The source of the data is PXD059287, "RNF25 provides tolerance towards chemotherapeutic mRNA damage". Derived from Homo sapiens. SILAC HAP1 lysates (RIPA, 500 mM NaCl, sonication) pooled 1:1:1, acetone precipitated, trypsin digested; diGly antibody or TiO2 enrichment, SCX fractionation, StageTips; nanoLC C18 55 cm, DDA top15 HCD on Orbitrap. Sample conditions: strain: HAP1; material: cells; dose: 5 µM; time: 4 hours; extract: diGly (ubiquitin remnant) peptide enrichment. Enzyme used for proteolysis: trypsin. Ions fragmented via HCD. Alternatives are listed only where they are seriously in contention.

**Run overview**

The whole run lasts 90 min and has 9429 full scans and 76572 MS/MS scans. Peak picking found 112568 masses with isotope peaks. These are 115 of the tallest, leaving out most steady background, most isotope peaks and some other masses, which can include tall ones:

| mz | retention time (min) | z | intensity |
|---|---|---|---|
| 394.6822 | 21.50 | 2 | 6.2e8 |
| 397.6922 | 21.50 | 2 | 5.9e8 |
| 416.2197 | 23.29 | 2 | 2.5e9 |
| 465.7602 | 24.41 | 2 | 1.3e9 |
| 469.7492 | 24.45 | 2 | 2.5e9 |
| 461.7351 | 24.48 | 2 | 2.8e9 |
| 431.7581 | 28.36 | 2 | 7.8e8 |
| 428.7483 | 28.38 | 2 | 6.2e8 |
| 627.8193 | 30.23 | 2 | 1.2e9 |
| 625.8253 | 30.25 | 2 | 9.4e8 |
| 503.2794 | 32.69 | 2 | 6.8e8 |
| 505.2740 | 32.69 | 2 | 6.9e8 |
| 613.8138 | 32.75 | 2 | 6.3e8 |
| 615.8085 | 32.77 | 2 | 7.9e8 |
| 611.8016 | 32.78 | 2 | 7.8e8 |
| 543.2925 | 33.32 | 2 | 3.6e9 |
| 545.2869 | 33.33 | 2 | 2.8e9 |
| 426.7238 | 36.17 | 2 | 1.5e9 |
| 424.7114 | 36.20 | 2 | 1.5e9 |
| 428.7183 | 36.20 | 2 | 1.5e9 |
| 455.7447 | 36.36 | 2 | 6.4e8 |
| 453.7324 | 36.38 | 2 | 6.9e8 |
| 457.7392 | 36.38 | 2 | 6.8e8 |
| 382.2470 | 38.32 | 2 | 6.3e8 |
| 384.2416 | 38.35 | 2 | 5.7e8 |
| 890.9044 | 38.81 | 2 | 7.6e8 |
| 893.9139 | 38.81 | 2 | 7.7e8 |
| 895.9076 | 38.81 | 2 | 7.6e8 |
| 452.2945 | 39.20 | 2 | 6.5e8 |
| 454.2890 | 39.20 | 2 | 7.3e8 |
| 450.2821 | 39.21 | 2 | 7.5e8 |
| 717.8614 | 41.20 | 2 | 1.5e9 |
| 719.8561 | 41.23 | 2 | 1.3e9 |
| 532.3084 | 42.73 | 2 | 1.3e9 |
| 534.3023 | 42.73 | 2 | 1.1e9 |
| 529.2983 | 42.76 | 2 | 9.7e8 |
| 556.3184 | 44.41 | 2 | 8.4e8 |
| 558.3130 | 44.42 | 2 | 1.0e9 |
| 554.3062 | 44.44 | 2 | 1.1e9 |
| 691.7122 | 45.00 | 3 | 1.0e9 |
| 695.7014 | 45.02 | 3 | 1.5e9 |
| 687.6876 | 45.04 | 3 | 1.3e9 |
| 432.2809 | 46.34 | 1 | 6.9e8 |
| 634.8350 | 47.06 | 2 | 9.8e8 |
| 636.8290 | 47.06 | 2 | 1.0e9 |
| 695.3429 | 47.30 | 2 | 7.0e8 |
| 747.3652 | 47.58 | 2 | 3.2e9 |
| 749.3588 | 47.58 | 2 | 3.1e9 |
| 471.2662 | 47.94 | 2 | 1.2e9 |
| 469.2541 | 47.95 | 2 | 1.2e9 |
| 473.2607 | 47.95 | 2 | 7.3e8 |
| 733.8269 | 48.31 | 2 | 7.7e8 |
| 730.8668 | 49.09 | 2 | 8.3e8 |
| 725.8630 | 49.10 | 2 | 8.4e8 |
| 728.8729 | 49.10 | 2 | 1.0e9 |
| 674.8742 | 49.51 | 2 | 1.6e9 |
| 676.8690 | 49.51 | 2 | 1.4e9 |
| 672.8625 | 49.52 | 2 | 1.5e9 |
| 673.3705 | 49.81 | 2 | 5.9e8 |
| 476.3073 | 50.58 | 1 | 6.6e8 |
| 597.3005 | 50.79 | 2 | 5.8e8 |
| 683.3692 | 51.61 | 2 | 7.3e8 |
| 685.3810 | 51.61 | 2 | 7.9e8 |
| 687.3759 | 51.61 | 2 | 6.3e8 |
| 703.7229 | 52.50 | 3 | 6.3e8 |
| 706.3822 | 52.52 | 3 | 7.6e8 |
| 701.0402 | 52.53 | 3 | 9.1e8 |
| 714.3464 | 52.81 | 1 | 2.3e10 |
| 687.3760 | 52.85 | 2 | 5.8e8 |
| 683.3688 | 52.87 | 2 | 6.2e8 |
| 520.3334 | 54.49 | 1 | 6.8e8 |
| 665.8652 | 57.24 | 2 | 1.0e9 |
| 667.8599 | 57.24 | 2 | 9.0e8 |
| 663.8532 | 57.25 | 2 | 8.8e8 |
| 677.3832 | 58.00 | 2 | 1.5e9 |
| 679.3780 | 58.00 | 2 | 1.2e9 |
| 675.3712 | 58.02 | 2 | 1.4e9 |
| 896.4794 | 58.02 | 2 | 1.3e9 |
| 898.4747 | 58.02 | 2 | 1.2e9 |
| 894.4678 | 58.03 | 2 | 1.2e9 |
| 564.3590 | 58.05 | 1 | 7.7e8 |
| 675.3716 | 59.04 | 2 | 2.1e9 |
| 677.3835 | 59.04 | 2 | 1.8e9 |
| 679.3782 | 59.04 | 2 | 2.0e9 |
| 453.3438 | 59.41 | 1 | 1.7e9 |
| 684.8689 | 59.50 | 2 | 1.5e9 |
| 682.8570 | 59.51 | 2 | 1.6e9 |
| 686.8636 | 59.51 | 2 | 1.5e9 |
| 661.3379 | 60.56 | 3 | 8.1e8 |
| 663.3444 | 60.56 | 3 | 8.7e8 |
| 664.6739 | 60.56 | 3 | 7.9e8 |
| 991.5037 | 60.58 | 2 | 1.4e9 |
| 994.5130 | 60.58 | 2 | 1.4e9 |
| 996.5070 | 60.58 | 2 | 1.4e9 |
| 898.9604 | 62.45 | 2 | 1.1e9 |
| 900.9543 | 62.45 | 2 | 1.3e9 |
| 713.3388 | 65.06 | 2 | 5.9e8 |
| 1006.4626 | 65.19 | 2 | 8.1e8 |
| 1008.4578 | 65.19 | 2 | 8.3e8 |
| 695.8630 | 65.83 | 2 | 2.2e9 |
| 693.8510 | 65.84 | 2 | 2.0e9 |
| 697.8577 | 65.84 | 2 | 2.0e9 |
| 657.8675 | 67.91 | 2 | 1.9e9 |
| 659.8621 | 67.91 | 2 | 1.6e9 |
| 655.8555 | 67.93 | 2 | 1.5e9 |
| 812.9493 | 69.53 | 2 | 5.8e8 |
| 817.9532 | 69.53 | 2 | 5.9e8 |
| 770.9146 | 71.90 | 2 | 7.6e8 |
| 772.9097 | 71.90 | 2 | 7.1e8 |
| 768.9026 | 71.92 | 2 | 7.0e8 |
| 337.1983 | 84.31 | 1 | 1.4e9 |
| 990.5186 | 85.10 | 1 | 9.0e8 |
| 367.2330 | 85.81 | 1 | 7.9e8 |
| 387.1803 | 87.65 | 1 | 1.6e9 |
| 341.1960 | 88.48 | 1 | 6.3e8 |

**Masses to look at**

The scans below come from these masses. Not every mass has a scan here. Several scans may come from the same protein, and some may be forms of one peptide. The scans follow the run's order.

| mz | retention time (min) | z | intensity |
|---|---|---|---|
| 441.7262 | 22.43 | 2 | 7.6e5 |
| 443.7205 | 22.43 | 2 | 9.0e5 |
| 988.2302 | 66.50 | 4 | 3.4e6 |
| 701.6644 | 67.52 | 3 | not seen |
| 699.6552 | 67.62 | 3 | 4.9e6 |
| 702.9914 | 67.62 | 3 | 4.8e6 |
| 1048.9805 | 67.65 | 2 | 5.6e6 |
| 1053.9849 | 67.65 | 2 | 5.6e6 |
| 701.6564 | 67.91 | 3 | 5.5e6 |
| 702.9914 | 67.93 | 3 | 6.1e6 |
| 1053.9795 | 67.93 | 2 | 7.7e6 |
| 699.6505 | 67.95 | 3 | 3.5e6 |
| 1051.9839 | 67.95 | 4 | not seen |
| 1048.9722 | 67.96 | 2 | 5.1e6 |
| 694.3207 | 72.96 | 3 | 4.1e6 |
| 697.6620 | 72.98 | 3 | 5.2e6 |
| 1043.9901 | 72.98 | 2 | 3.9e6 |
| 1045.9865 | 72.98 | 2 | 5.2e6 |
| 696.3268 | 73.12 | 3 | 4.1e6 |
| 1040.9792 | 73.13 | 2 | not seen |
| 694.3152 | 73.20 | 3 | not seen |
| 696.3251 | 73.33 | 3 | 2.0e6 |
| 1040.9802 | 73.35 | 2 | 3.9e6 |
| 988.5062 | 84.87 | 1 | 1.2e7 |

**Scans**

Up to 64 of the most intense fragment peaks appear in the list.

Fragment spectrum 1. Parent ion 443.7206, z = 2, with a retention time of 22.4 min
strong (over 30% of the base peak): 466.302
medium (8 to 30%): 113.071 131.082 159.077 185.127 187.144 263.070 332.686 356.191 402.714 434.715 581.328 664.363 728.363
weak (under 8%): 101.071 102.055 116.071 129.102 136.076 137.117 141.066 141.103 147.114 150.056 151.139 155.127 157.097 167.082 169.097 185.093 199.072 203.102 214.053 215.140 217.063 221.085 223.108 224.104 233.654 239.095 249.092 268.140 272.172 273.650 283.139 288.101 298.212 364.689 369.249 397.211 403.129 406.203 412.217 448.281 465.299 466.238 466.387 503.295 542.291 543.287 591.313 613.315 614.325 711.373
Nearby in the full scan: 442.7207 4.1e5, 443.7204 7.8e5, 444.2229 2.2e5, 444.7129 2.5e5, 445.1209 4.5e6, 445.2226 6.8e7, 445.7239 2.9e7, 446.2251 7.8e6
Assignment: GTM[+15.9949]DPALR[+10.0083]
Confidence in the match: 99%
Runners-up: -
Source protein: Importin-7 (IPO7, O95373)
Identified fragments:
- 131.082: a2
- 141.066: b2-H2O
- 141.103: internal PA-CO
- 159.077: b2
- 169.097: internal PA
- 185.127: y1
- 233.654: y4++
- 249.092: internal TM[+15.9949]
- 263.070: internal M[+15.9949]D
- 288.101: b3-H2O
- 298.212: y2
- 332.686: y6-CH4SO++
- 364.689: y6++
- 369.249: y3
- 397.211: internal DPAL
- 403.129: b4-H2O
- 406.203: y7-H2O++
- 434.715: precursor-H2O++
- 466.302: y4
- 581.328: y5
- 664.363: y6-CH4SO
- 728.363: y6

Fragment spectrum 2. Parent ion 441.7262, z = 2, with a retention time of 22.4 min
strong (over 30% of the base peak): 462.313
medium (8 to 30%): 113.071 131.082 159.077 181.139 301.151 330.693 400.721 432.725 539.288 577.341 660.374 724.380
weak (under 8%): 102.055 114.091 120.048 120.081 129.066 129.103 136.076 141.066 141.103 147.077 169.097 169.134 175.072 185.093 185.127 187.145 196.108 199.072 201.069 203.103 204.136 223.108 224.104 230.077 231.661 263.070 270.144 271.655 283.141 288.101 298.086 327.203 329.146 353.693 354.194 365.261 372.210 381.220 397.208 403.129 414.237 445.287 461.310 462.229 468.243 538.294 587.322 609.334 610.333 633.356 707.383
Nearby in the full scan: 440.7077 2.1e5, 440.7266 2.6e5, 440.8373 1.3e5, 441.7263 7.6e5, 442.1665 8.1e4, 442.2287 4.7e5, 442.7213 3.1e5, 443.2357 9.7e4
Relative to scan 1, the neutral mass is about 3.99 Da lighter. Shared peaks include that scan's b2. Moved by the same mass, divided by the ion's charge: scan 1's y1 to 181.139, y3 to 365.261, y4 to 462.313, y4++ to 231.661, y5 to 577.341.
Assignment: GTM[+15.9949]DPALR[+6.0201]
Confidence in the match: 99%
Runners-up: -
Source protein: Importin-7 (IPO7, O95373)
Identified fragments:
- 131.082: a2
- 141.066: b2-H2O
- 141.103: internal PA-CO
- 159.077: b2
- 169.097: internal PA
- 181.139: y1
- 185.127: internal AL
- 231.661: y4++
- 263.070: internal M[+15.9949]D
- 288.101: b3-H2O
- 365.261: y3
- 397.208: internal DPAL
- 403.129: b4-H2O
- 432.725: precursor-H2O++
- 445.287: y4-NH3
- 462.313: y4
- 577.341: y5
- 660.374: y6-CH4SO
- 724.380: y6

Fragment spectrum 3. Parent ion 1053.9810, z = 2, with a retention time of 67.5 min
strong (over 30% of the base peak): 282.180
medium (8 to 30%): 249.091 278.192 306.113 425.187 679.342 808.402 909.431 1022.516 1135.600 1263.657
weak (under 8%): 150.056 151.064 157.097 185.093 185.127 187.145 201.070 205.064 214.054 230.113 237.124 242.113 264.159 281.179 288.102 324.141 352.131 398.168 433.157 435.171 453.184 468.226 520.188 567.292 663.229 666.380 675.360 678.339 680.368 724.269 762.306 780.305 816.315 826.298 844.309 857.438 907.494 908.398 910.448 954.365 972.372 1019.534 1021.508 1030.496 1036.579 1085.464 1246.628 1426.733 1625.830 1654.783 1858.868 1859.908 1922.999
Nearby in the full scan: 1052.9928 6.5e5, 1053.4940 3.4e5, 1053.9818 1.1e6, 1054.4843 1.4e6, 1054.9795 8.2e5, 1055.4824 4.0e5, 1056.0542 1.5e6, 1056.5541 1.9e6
Assignment: TM[+15.9949]GFC[+125.0477]YQILTEPNADPR[+10.0083]
Confidence in the match: 90%
Runners-up: -
Source protein: Importin-7 (IPO7, O95373)
Identified fragments:
- 185.093: b2-CH4SO
- 185.127: y1
- 205.064: internal M[+15.9949]G
- 242.113: b3-CH4SO
- 249.091: b2
- 282.180: y2
- 288.102: b3-H2O
- 306.113: b3
- 352.131: internal M[+15.9949]GF
- 398.168: internal PNAD
- 425.187: a4
- 433.157: internal GFC[+125.0477]
- 435.171: b4-H2O
- 453.184: b4
- 520.188: internal C[+125.0477]YQ
- 663.229: b5-H2O
- 679.342: y6
- 780.305: b6-CH4SO
- 826.298: b6-H2O
- 844.309: b6
- 909.431: y8
- 1022.516: y9
- 1135.600: y10
- 1246.628: y11-NH3
- 1263.657: y11
- 1426.733: y12
- 1654.783: y13
- 1858.868: y15

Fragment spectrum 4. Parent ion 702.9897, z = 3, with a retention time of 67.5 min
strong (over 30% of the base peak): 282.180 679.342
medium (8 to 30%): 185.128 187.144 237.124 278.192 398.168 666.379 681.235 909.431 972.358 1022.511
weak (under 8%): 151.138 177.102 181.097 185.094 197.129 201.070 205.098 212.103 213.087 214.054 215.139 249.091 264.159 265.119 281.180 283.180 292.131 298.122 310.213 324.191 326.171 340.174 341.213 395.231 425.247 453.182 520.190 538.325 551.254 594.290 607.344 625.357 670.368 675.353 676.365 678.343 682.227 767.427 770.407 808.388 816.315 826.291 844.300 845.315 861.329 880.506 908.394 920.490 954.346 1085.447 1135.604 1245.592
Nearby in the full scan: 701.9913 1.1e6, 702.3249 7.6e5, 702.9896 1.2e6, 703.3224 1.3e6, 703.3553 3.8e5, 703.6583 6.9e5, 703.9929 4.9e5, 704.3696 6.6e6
Same neutral mass as scan 3, in a different charge state and at about the same time. The peaks in common include that scan's b4, b6, y1, y2, y6, y8, y9 and y10.
Assignment: TM[+15.9949]GFC[+125.0477]YQILTEPNADPR[+10.0083]
Confidence in the match: 90%
Runners-up: -
Source protein: Importin-7 (IPO7, O95373)
Identified fragments:
- 177.102: internal GF-CO
- 185.094: b2-CH4SO
- 185.128: y1
- 187.144: internal LT-CO
- 197.129: internal LT-H2O
- 205.098: internal GF
- 212.103: internal PN
- 213.087: internal DP
- 215.139: internal LT
- 249.091: b2
- 282.180: y2
- 292.131: internal YQ
- 340.174: y6++
- 398.168: internal PNAD
- 453.182: b4
- 520.190: internal C[+125.0477]YQ
- 679.342: y6
- 681.235: b5
- 808.388: y7
- 826.291: b6-H2O
- 844.300: b6
- 909.431: y8
- 954.346: b7-H2O
- 972.358: b7
- 1022.511: y9
- 1085.447: b8
- 1135.604: y10

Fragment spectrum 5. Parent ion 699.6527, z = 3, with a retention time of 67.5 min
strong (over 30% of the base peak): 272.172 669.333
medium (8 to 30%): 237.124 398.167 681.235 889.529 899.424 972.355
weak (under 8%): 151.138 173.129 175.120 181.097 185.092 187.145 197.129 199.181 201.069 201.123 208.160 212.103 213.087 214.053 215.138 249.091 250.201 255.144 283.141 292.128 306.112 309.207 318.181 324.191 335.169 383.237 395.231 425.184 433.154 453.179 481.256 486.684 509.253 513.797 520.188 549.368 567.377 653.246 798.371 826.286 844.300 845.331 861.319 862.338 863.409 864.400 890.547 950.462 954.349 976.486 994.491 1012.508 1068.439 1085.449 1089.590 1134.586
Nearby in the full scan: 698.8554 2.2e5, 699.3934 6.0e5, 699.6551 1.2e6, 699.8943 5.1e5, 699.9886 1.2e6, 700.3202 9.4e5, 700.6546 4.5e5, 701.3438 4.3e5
Against scan 4, this peptide measures about 10.01 Da lighter. The peaks in common include that scan's b2, b4, b5, b6, b7 and b8. Moved by the same mass, divided by the ion's charge: that scan's y1 to 175.120, y2 to 272.172, y6 to 669.333, y6++ to 335.169, y7 to 798.371.
Assignment: TM[+15.9949]GFC[+125.0477]YQILTEPNADPR
Confidence in the match: 90%
Runners-up: -
Source protein: Importin-7 (IPO7, O95373)
Identified fragments:
- 175.120: y1
- 185.092: b2-CH4SO
- 187.145: internal LT-CO
- 197.129: internal LT-H2O
- 212.103: internal PN
- 213.087: internal DP
- 215.138: internal LT
- 249.091: b2
- 255.144: y2-NH3
- 272.172: y2
- 283.141: internal PNA
- 292.128: internal YQ
- 306.112: b3
- 335.169: y6++
- 398.167: internal PNAD
- 425.184: a4
- 433.154: internal GFC[+125.0477]
- 453.179: b4
- 520.188: internal C[+125.0477]YQ
- 653.246: a5
- 669.333: y6
- 681.235: b5
- 798.371: y7
- 826.286: b6-H2O
- 844.300: b6
- 899.424: y8
- 954.349: b7-H2O
- 972.355: b7
- 994.491: y9-H2O
- 1012.508: y9
- 1085.449: b8

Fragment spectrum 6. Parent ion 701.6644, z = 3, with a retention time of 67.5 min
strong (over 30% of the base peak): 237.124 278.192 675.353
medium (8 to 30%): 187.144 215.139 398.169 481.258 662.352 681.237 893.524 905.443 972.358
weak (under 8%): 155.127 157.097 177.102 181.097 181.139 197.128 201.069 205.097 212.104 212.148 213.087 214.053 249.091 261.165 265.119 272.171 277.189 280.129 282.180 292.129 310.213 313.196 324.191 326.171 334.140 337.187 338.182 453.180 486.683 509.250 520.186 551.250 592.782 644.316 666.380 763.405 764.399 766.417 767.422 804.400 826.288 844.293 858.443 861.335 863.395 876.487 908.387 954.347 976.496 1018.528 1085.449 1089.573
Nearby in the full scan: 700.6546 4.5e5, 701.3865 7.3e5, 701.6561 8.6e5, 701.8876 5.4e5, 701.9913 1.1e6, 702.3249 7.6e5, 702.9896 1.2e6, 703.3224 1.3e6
Relative to scan 5, the neutral mass is about 6.04 Da heavier. Recurring here: scan 5's b2, b4, b5, b6, b7 and b8. Moved by the same mass, divided by the ion's charge: scan 5's y6 to 675.353, y6++ to 338.182, y7 to 804.400, y8 to 905.443, y9 to 1018.528.
Assignment: TM[+15.9949]GFC[+125.0477]YQILTEPNADPR[+6.0201]
Confidence in the match: 90%
Runners-up: -
Source protein: Importin-7 (IPO7, O95373)
Identified fragments:
- 177.102: internal GF-CO
- 181.139: y1
- 187.144: internal LT-CO
- 197.128: internal LT-H2O
- 205.097: internal GF
- 212.104: internal PN
- 213.087: internal DP
- 215.139: internal LT
- 249.091: b2
- 261.165: y2-NH3
- 278.192: y2
- 292.129: internal YQ
- 338.182: y6++
- 398.169: internal PNAD
- 453.180: b4
- 520.186: internal C[+125.0477]YQ
- 675.353: y6
- 681.237: b5
- 804.400: y7
- 826.288: b6-H2O
- 844.293: b6
- 905.443: y8
- 954.347: b7-H2O
- 972.358: b7
- 1018.528: y9
- 1085.449: b8

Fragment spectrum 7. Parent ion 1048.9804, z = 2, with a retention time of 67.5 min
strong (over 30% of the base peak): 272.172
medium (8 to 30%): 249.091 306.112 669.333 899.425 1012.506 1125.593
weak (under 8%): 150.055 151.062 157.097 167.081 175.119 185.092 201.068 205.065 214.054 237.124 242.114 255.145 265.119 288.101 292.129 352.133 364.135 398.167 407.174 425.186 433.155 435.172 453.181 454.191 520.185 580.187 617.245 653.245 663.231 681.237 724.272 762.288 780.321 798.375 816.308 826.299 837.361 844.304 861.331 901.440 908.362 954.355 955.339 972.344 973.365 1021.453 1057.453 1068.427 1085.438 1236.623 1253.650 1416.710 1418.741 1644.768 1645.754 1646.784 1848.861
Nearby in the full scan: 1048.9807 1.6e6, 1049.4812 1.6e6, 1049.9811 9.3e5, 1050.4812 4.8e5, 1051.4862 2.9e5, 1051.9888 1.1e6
Same neutral mass as scan 5, at another charge and at about the same time. Recurring here: that scan's b6, b8, y1, y2, y6, y7, y8 and y9.
Assignment: TM[+15.9949]GFC[+125.0477]YQILTEPNADPR
Confidence in the match: 90%
Runners-up: -
Source protein: Importin-7 (IPO7, O95373)
Identified fragments:
- 175.119: y1
- 185.092: b2-CH4SO
- 205.065: internal M[+15.9949]G
- 242.114: b3-CH4SO
- 249.091: b2
- 255.145: y2-NH3
- 272.172: y2
- 288.101: b3-H2O
- 292.129: internal YQ
- 306.112: b3
- 352.133: internal M[+15.9949]GF
- 398.167: internal PNAD
- 425.186: a4
- 433.155: internal GFC[+125.0477]
- 435.172: b4-H2O
- 453.181: b4
- 520.185: internal C[+125.0477]YQ
- 580.187: internal M[+15.9949]GFC[+125.0477]
- 653.245: a5
- 663.231: b5-H2O
- 669.333: y6
- 681.237: b5
- 798.375: y7
- 816.308: a6
- 844.304: b6
- 899.425: y8
- 908.362: b7-CH4SO
- 954.355: b7-H2O
- 955.339: b7-NH3
- 1012.506: y9
- 1057.453: a8
- 1068.427: b8-NH3
- 1085.438: b8
- 1125.593: y10
- 1236.623: y11-NH3
- 1253.650: y11
- 1416.710: y12
- 1644.768: y13
- 1848.861: y15

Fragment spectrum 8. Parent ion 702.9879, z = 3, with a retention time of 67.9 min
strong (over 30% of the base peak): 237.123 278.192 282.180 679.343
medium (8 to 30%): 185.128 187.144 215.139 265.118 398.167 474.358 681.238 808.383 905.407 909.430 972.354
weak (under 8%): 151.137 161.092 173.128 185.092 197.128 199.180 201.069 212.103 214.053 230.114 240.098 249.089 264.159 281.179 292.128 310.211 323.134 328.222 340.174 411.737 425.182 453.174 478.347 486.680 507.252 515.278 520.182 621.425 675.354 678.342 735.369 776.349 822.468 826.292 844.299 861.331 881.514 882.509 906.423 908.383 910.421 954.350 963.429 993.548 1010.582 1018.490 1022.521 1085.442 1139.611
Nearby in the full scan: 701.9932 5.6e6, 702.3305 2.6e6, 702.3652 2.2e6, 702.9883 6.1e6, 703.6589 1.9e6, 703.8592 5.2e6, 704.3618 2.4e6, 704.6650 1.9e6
Same precursor as scan 4 and at about the same time. Shared peaks include that scan's b8, y1, y2, y6, y6++, y7, y8 and y9.
Assignment: TM[+15.9949]GFC[+125.0477]YQILTEPNADPR[+10.0083]
Confidence in the match: 90%
Runners-up: -
Source protein: Importin-7 (IPO7, O95373)
Identified fragments:
- 185.092: b2-CH4SO
- 185.128: y1
- 187.144: internal LT-CO
- 197.128: internal LT-H2O
- 212.103: internal PN
- 215.139: internal LT
- 249.089: b2
- 282.180: y2
- 292.128: internal YQ
- 310.211: internal ILT-H2O
- 328.222: internal ILT
- 340.174: y6++
- 398.167: internal PNAD
- 453.174: b4
- 520.182: internal C[+125.0477]YQ
- 679.343: y6
- 681.238: b5
- 808.383: y7
- 826.292: b6-H2O
- 844.299: b6
- 909.430: y8
- 954.350: b7-H2O
- 972.354: b7
- 1022.521: y9
- 1085.442: b8

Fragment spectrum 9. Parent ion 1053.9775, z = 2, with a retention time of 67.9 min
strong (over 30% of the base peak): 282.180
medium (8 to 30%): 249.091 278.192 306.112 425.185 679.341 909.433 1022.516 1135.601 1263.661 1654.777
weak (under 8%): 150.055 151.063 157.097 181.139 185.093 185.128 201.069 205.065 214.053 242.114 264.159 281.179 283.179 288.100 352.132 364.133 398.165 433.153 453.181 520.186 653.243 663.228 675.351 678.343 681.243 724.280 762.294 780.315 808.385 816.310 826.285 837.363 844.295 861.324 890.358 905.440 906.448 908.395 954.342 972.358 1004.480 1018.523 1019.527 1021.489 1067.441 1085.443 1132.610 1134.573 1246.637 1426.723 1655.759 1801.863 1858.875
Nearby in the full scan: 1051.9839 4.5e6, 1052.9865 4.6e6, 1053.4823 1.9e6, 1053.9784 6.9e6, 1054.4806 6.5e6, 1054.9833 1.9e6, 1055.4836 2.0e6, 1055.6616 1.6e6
Same neutral mass as scan 8, in a different charge state and at about the same time. The peaks in common include that scan's b7, b8, y1, y2, y6, y7, y8 and y9.
Assignment: TM[+15.9949]GFC[+125.0477]YQILTEPNADPR[+10.0083]
Confidence in the match: 90%
Runners-up: -
Source protein: Importin-7 (IPO7, O95373)
Identified fragments:
- 185.093: b2-CH4SO
- 185.128: y1
- 205.065: internal M[+15.9949]G
- 242.114: b3-CH4SO
- 249.091: b2
- 282.180: y2
- 288.100: b3-H2O
- 306.112: b3
- 352.132: internal M[+15.9949]GF
- 398.165: internal PNAD
- 425.185: a4
- 433.153: internal GFC[+125.0477]
- 453.181: b4
- 520.186: internal C[+125.0477]YQ
- 653.243: a5
- 663.228: b5-H2O
- 679.341: y6
- 681.243: b5
- 808.385: y7
- 816.310: a6
- 826.285: b6-H2O
- 844.295: b6
- 909.433: y8
- 954.342: b7-H2O
- 972.358: b7
- 1022.516: y9
- 1067.441: b8-H2O
- 1085.443: b8
- 1135.601: y10
- 1246.637: y11-NH3
- 1263.661: y11
- 1426.723: y12
- 1654.777: y13
- 1801.863: y14
- 1858.875: y15

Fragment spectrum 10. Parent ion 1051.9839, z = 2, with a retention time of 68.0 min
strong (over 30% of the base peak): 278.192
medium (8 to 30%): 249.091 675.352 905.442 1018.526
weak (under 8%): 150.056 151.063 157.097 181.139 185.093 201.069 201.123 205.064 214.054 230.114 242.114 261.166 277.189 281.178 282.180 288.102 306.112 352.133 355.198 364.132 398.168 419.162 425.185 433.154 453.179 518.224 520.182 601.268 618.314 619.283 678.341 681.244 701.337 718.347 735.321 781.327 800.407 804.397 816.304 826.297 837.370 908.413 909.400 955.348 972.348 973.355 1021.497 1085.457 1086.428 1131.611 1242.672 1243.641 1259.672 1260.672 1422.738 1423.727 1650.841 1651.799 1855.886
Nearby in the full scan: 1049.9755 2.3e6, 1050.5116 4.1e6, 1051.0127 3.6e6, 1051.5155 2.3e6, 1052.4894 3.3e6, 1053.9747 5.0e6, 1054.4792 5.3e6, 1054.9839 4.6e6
Same neutral mass as scan 6, at another charge and at about the same time. Shared peaks include that scan's b4, b5, y1, y2, y6, y7, y8 and y9.
Assignment: TM[+15.9949]GFC[+125.0477]YQILTEPNADPR[+6.0201]
Confidence in the match: 90%
Runners-up: -
Source protein: Importin-7 (IPO7, O95373)
Identified fragments:
- 181.139: y1
- 185.093: b2-CH4SO
- 205.064: internal M[+15.9949]G
- 242.114: b3-CH4SO
- 249.091: b2
- 261.166: y2-NH3
- 278.192: y2
- 288.102: b3-H2O
- 306.112: b3
- 352.133: internal M[+15.9949]GF
- 398.168: internal PNAD
- 425.185: a4
- 433.154: internal GFC[+125.0477]
- 453.179: b4
- 675.352: y6
- 681.244: b5
- 804.397: y7
- 826.297: b6-H2O
- 905.442: y8
- 1018.526: y9
- 1131.611: y10
- 1259.672: y11
- 1260.672: y11 isotope
- 1422.738: y12

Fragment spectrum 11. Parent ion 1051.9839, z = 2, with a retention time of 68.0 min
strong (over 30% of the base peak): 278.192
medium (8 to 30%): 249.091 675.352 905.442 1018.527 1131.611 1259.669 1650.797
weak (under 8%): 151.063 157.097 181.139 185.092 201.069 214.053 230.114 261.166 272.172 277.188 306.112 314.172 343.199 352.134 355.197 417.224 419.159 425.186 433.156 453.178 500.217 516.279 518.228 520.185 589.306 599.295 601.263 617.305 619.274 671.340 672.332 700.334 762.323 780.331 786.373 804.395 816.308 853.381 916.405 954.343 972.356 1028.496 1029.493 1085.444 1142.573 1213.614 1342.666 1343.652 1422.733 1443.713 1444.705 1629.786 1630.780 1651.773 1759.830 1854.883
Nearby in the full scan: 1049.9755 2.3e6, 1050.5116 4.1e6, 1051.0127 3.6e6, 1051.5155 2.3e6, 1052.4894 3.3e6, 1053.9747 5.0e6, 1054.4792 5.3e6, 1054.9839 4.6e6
Same precursor as scan 10 and at about the same time. Recurring here: that scan's y2, y6, y7, y8, y9, y10, y11 and y12.
Assignment: TM[+15.9949]GFC[+125.0477]YQILTEPNADPR[+6.0201]
Confidence in the match: 90%
Runners-up: -
Source protein: Importin-7 (IPO7, O95373)
Identified fragments:
- 181.139: y1
- 185.092: b2-CH4SO
- 249.091: b2
- 261.166: y2-NH3
- 278.192: y2
- 306.112: b3
- 352.134: internal M[+15.9949]GF
- 425.186: a4
- 433.156: internal GFC[+125.0477]
- 453.178: b4
- 520.185: internal C[+125.0477]YQ
- 675.352: y6
- 804.395: y7
- 905.442: y8
- 954.343: b7-H2O
- 972.356: b7
- 1018.527: y9
- 1085.444: b8
- 1131.611: y10
- 1259.669: y11
- 1422.733: y12
- 1650.797: y13
- 1854.883: y15

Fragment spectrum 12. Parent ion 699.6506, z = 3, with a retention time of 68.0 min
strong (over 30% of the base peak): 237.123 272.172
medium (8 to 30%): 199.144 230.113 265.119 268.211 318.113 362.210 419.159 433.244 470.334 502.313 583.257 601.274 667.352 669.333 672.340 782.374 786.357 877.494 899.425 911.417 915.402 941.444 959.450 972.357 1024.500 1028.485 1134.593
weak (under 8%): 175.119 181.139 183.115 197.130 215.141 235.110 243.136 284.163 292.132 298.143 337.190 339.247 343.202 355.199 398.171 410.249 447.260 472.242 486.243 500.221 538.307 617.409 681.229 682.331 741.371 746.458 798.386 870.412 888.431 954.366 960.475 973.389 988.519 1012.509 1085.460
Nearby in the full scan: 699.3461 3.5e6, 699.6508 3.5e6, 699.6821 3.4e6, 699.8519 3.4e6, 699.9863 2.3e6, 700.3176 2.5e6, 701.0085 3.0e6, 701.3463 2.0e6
The same precursor as scan 5 and at about the same time. The peaks in common include that scan's b7, b8, y1, y2, y6, y7, y8 and y9.
Assignment: TM[+15.9949]GFC[+125.0477]YQILTEPNADPR
Confidence in the match: 90%
Runners-up: -
Source protein: Importin-7 (IPO7, O95373)
Identified fragments:
- 175.119: y1
- 272.172: y2
- 398.171: internal PNAD
- 669.333: y6
- 681.229: b5
- 798.386: y7
- 899.425: y8
- 972.357: b7
- 1012.509: y9
- 1085.460: b8

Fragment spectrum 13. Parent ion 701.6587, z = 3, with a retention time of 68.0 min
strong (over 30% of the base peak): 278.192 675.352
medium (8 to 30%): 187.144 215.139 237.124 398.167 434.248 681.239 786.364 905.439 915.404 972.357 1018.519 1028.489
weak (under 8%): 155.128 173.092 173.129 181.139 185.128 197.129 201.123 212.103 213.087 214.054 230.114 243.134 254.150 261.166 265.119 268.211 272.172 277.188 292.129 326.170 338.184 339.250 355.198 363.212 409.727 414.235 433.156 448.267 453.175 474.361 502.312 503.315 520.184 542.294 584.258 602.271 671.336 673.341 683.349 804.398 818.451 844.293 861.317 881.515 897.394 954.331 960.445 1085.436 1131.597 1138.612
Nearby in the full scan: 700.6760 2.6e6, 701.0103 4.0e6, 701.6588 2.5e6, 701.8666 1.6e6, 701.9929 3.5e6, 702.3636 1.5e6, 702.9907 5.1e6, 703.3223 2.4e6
Same neutral mass as scan 10, in a different charge state and at about the same time. Shared peaks include that scan's b5, y1, y2, y6, y7, y8, y9 and y10.
Assignment: TM[+15.9949]GFC[+125.0477]YQILTEPNADPR[+6.0201]
Confidence in the match: 90%
Runners-up: -
Source protein: Importin-7 (IPO7, O95373)
Identified fragments:
- 181.139: y1
- 187.144: internal LT-CO
- 197.129: internal LT-H2O
- 212.103: internal PN
- 213.087: internal DP
- 215.139: internal LT
- 261.166: y2-NH3
- 278.192: y2
- 292.129: internal YQ
- 338.184: y6++
- 398.167: internal PNAD
- 433.156: internal GFC[+125.0477]
- 453.175: b4
- 520.184: internal C[+125.0477]YQ
- 675.352: y6
- 681.239: b5
- 804.398: y7
- 844.293: b6
- 905.439: y8
- 954.331: b7-H2O
- 972.357: b7
- 1018.519: y9
- 1085.436: b8
- 1131.597: y10

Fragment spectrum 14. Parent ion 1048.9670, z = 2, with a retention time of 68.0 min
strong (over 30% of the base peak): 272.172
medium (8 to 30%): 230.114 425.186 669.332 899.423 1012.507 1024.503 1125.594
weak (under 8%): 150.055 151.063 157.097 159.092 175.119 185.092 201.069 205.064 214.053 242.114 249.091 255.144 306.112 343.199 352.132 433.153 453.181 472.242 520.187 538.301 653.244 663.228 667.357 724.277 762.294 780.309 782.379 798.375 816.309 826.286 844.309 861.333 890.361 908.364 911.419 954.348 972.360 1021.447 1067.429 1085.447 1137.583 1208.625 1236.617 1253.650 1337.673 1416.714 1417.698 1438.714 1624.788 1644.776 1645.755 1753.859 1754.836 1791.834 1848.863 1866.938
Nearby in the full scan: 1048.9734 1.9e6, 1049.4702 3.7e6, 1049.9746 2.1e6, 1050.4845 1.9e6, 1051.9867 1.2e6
Same neutral mass as scan 12, in a different charge state and at about the same time. Shared peaks include that scan's b7, b8, y1, y2, y6, y7, y8 and y9.
Assignment: TM[+15.9949]GFC[+125.0477]YQILTEPNADPR
Confidence in the match: 90%
Runners-up: -
Source protein: Importin-7 (IPO7, O95373)
Identified fragments:
- 175.119: y1
- 185.092: b2-CH4SO
- 205.064: internal M[+15.9949]G
- 242.114: b3-CH4SO
- 249.091: b2
- 255.144: y2-NH3
- 272.172: y2
- 306.112: b3
- 352.132: internal M[+15.9949]GF
- 425.186: a4
- 433.153: internal GFC[+125.0477]
- 453.181: b4
- 520.187: internal C[+125.0477]YQ
- 663.228: b5-H2O
- 669.332: y6
- 780.309: b6-CH4SO
- 798.375: y7
- 816.309: a6
- 826.286: b6-H2O
- 844.309: b6
- 899.423: y8
- 908.364: b7-CH4SO
- 954.348: b7-H2O
- 972.360: b7
- 1012.507: y9
- 1021.447: b8-CH4SO
- 1067.429: b8-H2O
- 1085.447: b8
- 1125.594: y10
- 1236.617: y11-NH3
- 1253.650: y11
- 1416.714: y12
- 1644.776: y13
- 1791.834: y14
- 1848.863: y15

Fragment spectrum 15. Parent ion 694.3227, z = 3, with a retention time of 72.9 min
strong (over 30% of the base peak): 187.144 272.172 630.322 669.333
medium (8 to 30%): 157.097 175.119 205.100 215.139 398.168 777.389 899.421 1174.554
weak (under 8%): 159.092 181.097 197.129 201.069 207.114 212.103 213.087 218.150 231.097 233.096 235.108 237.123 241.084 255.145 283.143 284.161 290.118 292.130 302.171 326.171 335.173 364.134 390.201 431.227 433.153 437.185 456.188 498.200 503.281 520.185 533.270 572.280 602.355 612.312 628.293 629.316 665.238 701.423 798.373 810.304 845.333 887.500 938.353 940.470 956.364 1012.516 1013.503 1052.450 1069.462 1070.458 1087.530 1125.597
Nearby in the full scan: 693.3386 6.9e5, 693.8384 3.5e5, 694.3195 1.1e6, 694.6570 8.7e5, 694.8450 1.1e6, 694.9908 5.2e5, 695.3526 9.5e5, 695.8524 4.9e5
Against scan 14, the neutral mass is about 15.97 Da lighter. Shared peaks include that scan's y1, y2, y6, y7, y8, y9 and y10. Shifted by that mass: scan 14's b8 to 1069.462.
Assignment: TMGFC[+125.0477]YQILTEPNADPR
Confidence in the match: 90%
Runners-up: -
Source protein: Importin-7 (IPO7, O95373)
Identified fragments:
- 175.119: y1
- 187.144: internal LT-CO
- 197.129: internal LT-H2O
- 205.100: a2
- 212.103: internal PN
- 213.087: internal DP
- 215.139: internal LT
- 231.097: internal TE
- 233.096: b2
- 255.145: y2-NH3
- 272.172: y2
- 283.143: internal PNA
- 290.118: b3
- 292.130: internal YQ
- 335.173: y6++
- 398.168: internal PNAD
- 433.153: internal GFC[+125.0477]
- 437.185: b4
- 520.185: internal C[+125.0477]YQ
- 572.280: y5
- 665.238: b5
- 669.333: y6
- 798.373: y7
- 810.304: b6-H2O
- 899.421: y8
- 938.353: b7-H2O
- 956.364: b7
- 1012.516: y9
- 1069.462: b8
- 1070.458: b8 isotope
- 1125.597: y10
Probably mixed in: EEGWWVVIGDAK, charge 2, m/z 694.85; its peaks: y2 218.150, y4 390.201, y5 503.281, y6 602.355, y7 701.423, y8 887.500

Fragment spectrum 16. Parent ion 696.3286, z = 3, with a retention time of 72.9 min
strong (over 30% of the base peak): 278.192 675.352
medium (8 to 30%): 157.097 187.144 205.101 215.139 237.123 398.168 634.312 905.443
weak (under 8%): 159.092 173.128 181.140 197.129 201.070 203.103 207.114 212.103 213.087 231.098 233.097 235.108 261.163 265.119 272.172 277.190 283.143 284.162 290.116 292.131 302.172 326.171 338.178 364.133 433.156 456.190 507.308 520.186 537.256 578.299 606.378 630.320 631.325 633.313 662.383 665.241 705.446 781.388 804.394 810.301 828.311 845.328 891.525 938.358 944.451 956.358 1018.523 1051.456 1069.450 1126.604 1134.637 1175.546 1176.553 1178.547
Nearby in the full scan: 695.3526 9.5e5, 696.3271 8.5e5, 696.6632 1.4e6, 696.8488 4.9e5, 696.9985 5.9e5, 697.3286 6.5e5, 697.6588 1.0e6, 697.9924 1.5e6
Compared with scan 15, this peptide measures about 6.02 Da heavier. Shared peaks include that scan's b2, b3, b5, b7 and b8. Moved by the same mass, divided by the ion's charge: that scan's y1 to 181.140, y2 to 278.192, y5 to 578.299, y6 to 675.352, y6++ to 338.178.
Assignment: TMGFC[+125.0477]YQILTEPNADPR[+6.0201]
Confidence in the match: 90%
Runners-up: -
Source protein: Importin-7 (IPO7, O95373)
Identified fragments:
- 181.140: y1
- 187.144: internal LT-CO
- 197.129: internal LT-H2O
- 203.103: internal TE-CO
- 205.101: a2
- 212.103: internal PN
- 213.087: internal DP
- 215.139: internal LT
- 231.098: internal TE
- 233.097: b2
- 261.163: y2-NH3
- 278.192: y2
- 290.116: b3
- 292.131: internal YQ
- 338.178: y6++
- 398.168: internal PNAD
- 433.156: internal GFC[+125.0477]
- 520.186: internal C[+125.0477]YQ
- 578.299: y5
- 665.241: b5
- 675.352: y6
- 804.394: y7
- 810.301: b6-H2O
- 828.311: b6
- 905.443: y8
- 938.358: b7-H2O
- 956.358: b7
- 1018.523: y9
- 1069.450: b8

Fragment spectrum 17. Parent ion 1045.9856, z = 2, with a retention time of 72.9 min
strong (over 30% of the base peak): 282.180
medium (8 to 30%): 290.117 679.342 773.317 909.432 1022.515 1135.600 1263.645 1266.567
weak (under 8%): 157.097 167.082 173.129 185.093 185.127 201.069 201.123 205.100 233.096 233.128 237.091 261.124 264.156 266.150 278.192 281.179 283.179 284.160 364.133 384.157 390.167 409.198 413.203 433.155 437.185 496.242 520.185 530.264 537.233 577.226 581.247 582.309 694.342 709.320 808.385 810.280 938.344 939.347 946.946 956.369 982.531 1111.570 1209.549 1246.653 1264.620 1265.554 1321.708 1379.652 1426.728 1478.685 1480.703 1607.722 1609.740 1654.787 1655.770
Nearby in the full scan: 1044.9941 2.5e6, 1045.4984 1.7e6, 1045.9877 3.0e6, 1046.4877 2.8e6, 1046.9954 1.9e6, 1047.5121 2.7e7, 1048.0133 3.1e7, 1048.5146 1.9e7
Relative to scan 15, the neutral mass is about 10.01 Da heavier. The peaks in common include scan 15's b2, b3, b4 and b7. Shifted by that mass: that scan's y1 to 185.127, y2 to 282.180, y6 to 679.342, y7 to 808.385, y8 to 909.432.
Assignment: TMGFC[+125.0477]YQILTEPNADPR[+10.0083]
Confidence in the match: 90%
Runners-up: -
Source protein: Importin-7 (IPO7, O95373)
Identified fragments:
- 185.127: y1
- 205.100: a2
- 233.096: b2
- 282.180: y2
- 290.117: b3
- 433.155: internal GFC[+125.0477]
- 437.185: b4
- 520.185: internal C[+125.0477]YQ
- 679.342: y6
- 808.385: y7
- 909.432: y8
- 938.344: b7-H2O
- 939.347: b7-NH3
- 956.369: b7
- 1022.515: y9
- 1135.600: y10
- 1263.645: y11
- 1266.567: b10-NH3
- 1426.728: y12
- 1654.787: y13

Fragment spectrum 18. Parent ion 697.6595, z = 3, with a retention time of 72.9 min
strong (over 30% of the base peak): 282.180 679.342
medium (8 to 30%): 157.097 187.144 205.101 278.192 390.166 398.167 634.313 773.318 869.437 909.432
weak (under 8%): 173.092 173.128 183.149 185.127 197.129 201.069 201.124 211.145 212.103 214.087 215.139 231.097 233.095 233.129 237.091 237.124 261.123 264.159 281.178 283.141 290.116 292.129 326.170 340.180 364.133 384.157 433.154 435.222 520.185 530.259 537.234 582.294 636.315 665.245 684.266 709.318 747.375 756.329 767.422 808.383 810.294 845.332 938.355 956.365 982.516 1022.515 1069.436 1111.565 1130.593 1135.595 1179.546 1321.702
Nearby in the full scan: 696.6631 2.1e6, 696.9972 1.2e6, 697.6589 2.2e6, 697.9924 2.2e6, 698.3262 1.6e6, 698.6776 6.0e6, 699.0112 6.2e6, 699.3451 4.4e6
The same neutral mass as scan 17, in a different charge state and at about the same time. Shared peaks include scan 17's b7, y1, y2, y6, y7, y8, y9 and y10.
Assignment: TMGFC[+125.0477]YQILTEPNADPR[+10.0083]
Confidence in the match: 90%
Runners-up: -
Source protein: Importin-7 (IPO7, O95373)
Identified fragments:
- 185.127: y1
- 187.144: internal LT-CO
- 197.129: internal LT-H2O
- 205.101: a2
- 212.103: internal PN
- 215.139: internal LT
- 231.097: internal TE
- 233.095: b2
- 282.180: y2
- 283.141: internal PNA
- 290.116: b3
- 292.129: internal YQ
- 398.167: internal PNAD
- 433.154: internal GFC[+125.0477]
- 520.185: internal C[+125.0477]YQ
- 582.294: y5
- 665.245: b5
- 679.342: y6
- 808.383: y7
- 810.294: b6-H2O
- 909.432: y8
- 938.355: b7-H2O
- 956.365: b7
- 1022.515: y9
- 1135.595: y10

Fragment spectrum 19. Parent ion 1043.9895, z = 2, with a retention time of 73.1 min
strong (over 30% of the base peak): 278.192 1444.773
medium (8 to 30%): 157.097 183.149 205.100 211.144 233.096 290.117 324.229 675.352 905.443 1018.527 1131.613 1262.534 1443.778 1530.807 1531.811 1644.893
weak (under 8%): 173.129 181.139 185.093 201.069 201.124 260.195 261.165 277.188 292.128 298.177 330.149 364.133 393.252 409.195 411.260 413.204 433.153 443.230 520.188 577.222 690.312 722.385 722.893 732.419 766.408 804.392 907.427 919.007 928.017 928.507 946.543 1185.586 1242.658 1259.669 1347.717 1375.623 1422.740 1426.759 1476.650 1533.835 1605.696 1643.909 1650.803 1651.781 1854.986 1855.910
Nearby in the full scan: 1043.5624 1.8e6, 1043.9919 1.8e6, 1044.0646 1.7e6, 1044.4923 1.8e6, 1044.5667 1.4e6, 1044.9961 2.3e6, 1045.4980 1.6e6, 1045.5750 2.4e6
Same neutral mass as scan 16, in a different charge state and at about the same time. The peaks in common include scan 16's b2, b3, y1, y2, y6, y7, y8 and y9.
Assignment: TMGFC[+125.0477]YQILTEPNADPR[+6.0201]
Confidence in the match: 90%
Runners-up: -
Source protein: Importin-7 (IPO7, O95373)
Identified fragments:
- 181.139: y1
- 205.100: a2
- 233.096: b2
- 261.165: y2-NH3
- 278.192: y2
- 290.117: b3
- 292.128: internal YQ
- 433.153: internal GFC[+125.0477]
- 520.188: internal C[+125.0477]YQ
- 675.352: y6
- 804.392: y7
- 905.443: y8
- 1018.527: y9
- 1131.613: y10
- 1259.669: y11
- 1422.740: y12
- 1605.696: b13-H2O
- 1650.803: y13

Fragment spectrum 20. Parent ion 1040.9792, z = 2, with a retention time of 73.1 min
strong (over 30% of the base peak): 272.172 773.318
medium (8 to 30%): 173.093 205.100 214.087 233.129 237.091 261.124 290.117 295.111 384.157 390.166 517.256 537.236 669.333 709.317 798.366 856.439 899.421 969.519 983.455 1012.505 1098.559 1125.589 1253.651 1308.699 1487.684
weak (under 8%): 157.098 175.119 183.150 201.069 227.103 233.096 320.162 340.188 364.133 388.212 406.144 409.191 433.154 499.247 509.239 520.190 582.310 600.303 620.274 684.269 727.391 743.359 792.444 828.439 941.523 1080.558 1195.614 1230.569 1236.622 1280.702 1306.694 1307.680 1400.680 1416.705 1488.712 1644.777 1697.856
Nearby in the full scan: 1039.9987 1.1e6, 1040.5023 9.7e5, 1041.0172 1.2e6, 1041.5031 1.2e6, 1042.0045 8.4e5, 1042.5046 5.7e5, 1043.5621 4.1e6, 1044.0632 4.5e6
The same neutral mass as scan 15, at another charge and at about the same time. Shared peaks include scan 15's b3, y1, y2, y6, y7, y8, y9 and y10.
Assignment: TMGFC[+125.0477]YQILTEPNADPR
Confidence in the match: 90%
Runners-up: -
Source protein: Importin-7 (IPO7, O95373)
Identified fragments:
- 175.119: y1
- 205.100: a2
- 233.096: b2
- 272.172: y2
- 290.117: b3
- 433.154: internal GFC[+125.0477]
- 520.190: internal C[+125.0477]YQ
- 669.333: y6
- 798.366: y7
- 899.421: y8
- 1012.505: y9
- 1125.589: y10
- 1236.622: y11-NH3
- 1253.651: y11
- 1416.705: y12
- 1644.777: y13

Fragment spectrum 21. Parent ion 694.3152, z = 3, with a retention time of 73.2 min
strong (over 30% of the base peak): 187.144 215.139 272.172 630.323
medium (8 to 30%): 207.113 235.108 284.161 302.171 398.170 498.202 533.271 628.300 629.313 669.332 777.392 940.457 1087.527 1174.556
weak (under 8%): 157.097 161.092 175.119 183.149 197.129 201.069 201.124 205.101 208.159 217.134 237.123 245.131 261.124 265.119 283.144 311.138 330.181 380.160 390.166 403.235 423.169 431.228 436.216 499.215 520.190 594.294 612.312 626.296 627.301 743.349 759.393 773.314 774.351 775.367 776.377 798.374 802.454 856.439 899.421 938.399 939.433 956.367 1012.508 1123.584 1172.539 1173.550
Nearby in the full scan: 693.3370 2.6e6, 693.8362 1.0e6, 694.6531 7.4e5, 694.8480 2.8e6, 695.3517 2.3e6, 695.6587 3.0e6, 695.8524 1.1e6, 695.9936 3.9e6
The same neutral mass as scan 20, in a different charge state and at about the same time. The peaks in common include scan 20's y1, y2, y6, y7, y8 and y9.
Assignment: TMGFC[+125.0477]YQILTEPNADPR
Confidence in the match: 90%
Runners-up: -
Source protein: Importin-7 (IPO7, O95373)
Identified fragments:
- 175.119: y1
- 205.101: a2
- 272.172: y2
- 669.332: y6
- 798.374: y7
- 899.421: y8
- 956.367: b7
- 1012.508: y9

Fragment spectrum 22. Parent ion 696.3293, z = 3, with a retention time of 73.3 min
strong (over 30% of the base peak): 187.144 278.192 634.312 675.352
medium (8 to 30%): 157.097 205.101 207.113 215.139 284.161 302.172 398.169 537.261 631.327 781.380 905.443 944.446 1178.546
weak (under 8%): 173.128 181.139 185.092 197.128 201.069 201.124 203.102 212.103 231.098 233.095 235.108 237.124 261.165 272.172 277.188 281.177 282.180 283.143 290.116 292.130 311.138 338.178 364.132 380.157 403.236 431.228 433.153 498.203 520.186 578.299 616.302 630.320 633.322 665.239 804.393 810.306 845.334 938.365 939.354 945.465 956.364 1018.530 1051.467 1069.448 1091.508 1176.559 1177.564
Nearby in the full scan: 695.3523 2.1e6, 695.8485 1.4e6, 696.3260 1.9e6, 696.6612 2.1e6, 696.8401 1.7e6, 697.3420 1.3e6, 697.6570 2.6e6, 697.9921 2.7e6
The same neutral mass as scan 19, in a different charge state and at about the same time. Shared peaks include that scan's b2, b3, y1, y2, y6, y7, y8 and y9.
Assignment: TMGFC[+125.0477]YQILTEPNADPR[+6.0201]
Confidence in the match: 90%
Runners-up: -
Source protein: Importin-7 (IPO7, O95373)
Identified fragments:
- 181.139: y1
- 205.101: a2
- 233.095: b2
- 261.165: y2-NH3
- 278.192: y2
- 290.116: b3
- 338.178: y6++
- 398.169: internal PNAD
- 433.153: internal GFC[+125.0477]
- 520.186: internal C[+125.0477]YQ
- 578.299: y5
- 665.239: b5
- 675.352: y6
- 804.393: y7
- 905.443: y8
- 956.364: b7
- 1018.530: y9
- 1069.448: b8

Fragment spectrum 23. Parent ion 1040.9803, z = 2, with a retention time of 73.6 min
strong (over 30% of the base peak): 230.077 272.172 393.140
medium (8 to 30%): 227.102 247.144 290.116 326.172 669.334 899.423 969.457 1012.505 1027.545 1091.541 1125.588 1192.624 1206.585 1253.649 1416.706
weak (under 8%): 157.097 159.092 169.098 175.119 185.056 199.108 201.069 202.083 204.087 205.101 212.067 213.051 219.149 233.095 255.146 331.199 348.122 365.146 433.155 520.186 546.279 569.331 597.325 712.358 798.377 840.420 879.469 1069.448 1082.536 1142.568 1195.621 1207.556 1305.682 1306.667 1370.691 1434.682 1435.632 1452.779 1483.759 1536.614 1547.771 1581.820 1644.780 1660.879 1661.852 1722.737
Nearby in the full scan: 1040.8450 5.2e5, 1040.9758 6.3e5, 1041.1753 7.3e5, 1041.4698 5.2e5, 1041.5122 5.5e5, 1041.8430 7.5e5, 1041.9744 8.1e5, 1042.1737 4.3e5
Same neutral mass as scan 15, in a different charge state. Recurring here: scan 15's b8, y1, y2, y6, y7, y8, y9 and y10.
Assignment: TMGFC[+125.0477]YQILTEPNADPR
Confidence in the match: 90%
Runners-up: -
Source protein: Importin-7 (IPO7, O95373)
Identified fragments:
- 175.119: y1
- 205.101: a2
- 233.095: b2
- 255.146: y2-NH3
- 272.172: y2
- 290.116: b3
- 433.155: internal GFC[+125.0477]
- 520.186: internal C[+125.0477]YQ
- 669.334: y6
- 798.377: y7
- 899.423: y8
- 1012.505: y9
- 1069.448: b8
- 1125.588: y10
- 1253.649: y11
- 1416.706: y12
- 1644.780: y13

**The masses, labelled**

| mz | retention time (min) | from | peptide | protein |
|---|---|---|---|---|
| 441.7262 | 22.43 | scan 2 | GTM[+15.9949]DPALR[+6.0201] | IPO7 |
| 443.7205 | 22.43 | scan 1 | GTM[+15.9949]DPALR[+10.0083] | IPO7 |
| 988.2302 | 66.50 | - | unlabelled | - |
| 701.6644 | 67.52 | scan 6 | TM[+15.9949]GFC[+125.0477]YQILTEPNADPR[+6.0201] | IPO7 |
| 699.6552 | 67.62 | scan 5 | TM[+15.9949]GFC[+125.0477]YQILTEPNADPR | IPO7 |
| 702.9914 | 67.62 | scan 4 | TM[+15.9949]GFC[+125.0477]YQILTEPNADPR[+10.0083] | IPO7 |
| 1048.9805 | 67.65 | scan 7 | TM[+15.9949]GFC[+125.0477]YQILTEPNADPR | IPO7 |
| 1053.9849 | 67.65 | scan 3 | TM[+15.9949]GFC[+125.0477]YQILTEPNADPR[+10.0083] | IPO7 |
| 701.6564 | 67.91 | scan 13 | TM[+15.9949]GFC[+125.0477]YQILTEPNADPR[+6.0201] | IPO7 |
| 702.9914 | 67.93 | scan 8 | TM[+15.9949]GFC[+125.0477]YQILTEPNADPR[+10.0083] | IPO7 |
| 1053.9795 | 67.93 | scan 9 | TM[+15.9949]GFC[+125.0477]YQILTEPNADPR[+10.0083] | IPO7 |
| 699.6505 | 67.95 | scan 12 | TM[+15.9949]GFC[+125.0477]YQILTEPNADPR | IPO7 |
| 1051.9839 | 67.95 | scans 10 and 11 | TM[+15.9949]GFC[+125.0477]YQILTEPNADPR[+6.0201] | IPO7 |
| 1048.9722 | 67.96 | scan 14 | TM[+15.9949]GFC[+125.0477]YQILTEPNADPR | IPO7 |
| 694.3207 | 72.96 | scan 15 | TMGFC[+125.0477]YQILTEPNADPR | IPO7 |
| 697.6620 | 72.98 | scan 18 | TMGFC[+125.0477]YQILTEPNADPR[+10.0083] | IPO7 |
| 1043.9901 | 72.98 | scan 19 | TMGFC[+125.0477]YQILTEPNADPR[+6.0201] | IPO7 |
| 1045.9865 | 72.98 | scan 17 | TMGFC[+125.0477]YQILTEPNADPR[+10.0083] | IPO7 |
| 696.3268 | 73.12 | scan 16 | TMGFC[+125.0477]YQILTEPNADPR[+6.0201] | IPO7 |
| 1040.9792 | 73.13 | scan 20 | TMGFC[+125.0477]YQILTEPNADPR | IPO7 |
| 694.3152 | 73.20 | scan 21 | TMGFC[+125.0477]YQILTEPNADPR | IPO7 |
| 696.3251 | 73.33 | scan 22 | TMGFC[+125.0477]YQILTEPNADPR[+6.0201] | IPO7 |
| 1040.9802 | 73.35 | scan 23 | TMGFC[+125.0477]YQILTEPNADPR | IPO7 |
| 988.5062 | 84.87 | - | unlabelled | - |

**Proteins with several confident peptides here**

- Scans 1, 2, 3, 4, 5, 6, 7, 8, 9, 10, 11, 12, 13, 14, 15, 16, 17, 18, 19, 20, 21, 22 and 23: 2 peptides of Importin-7 (IPO7, O95373). These scans cover residues 12-19 and 411-427 of its 1038 residues.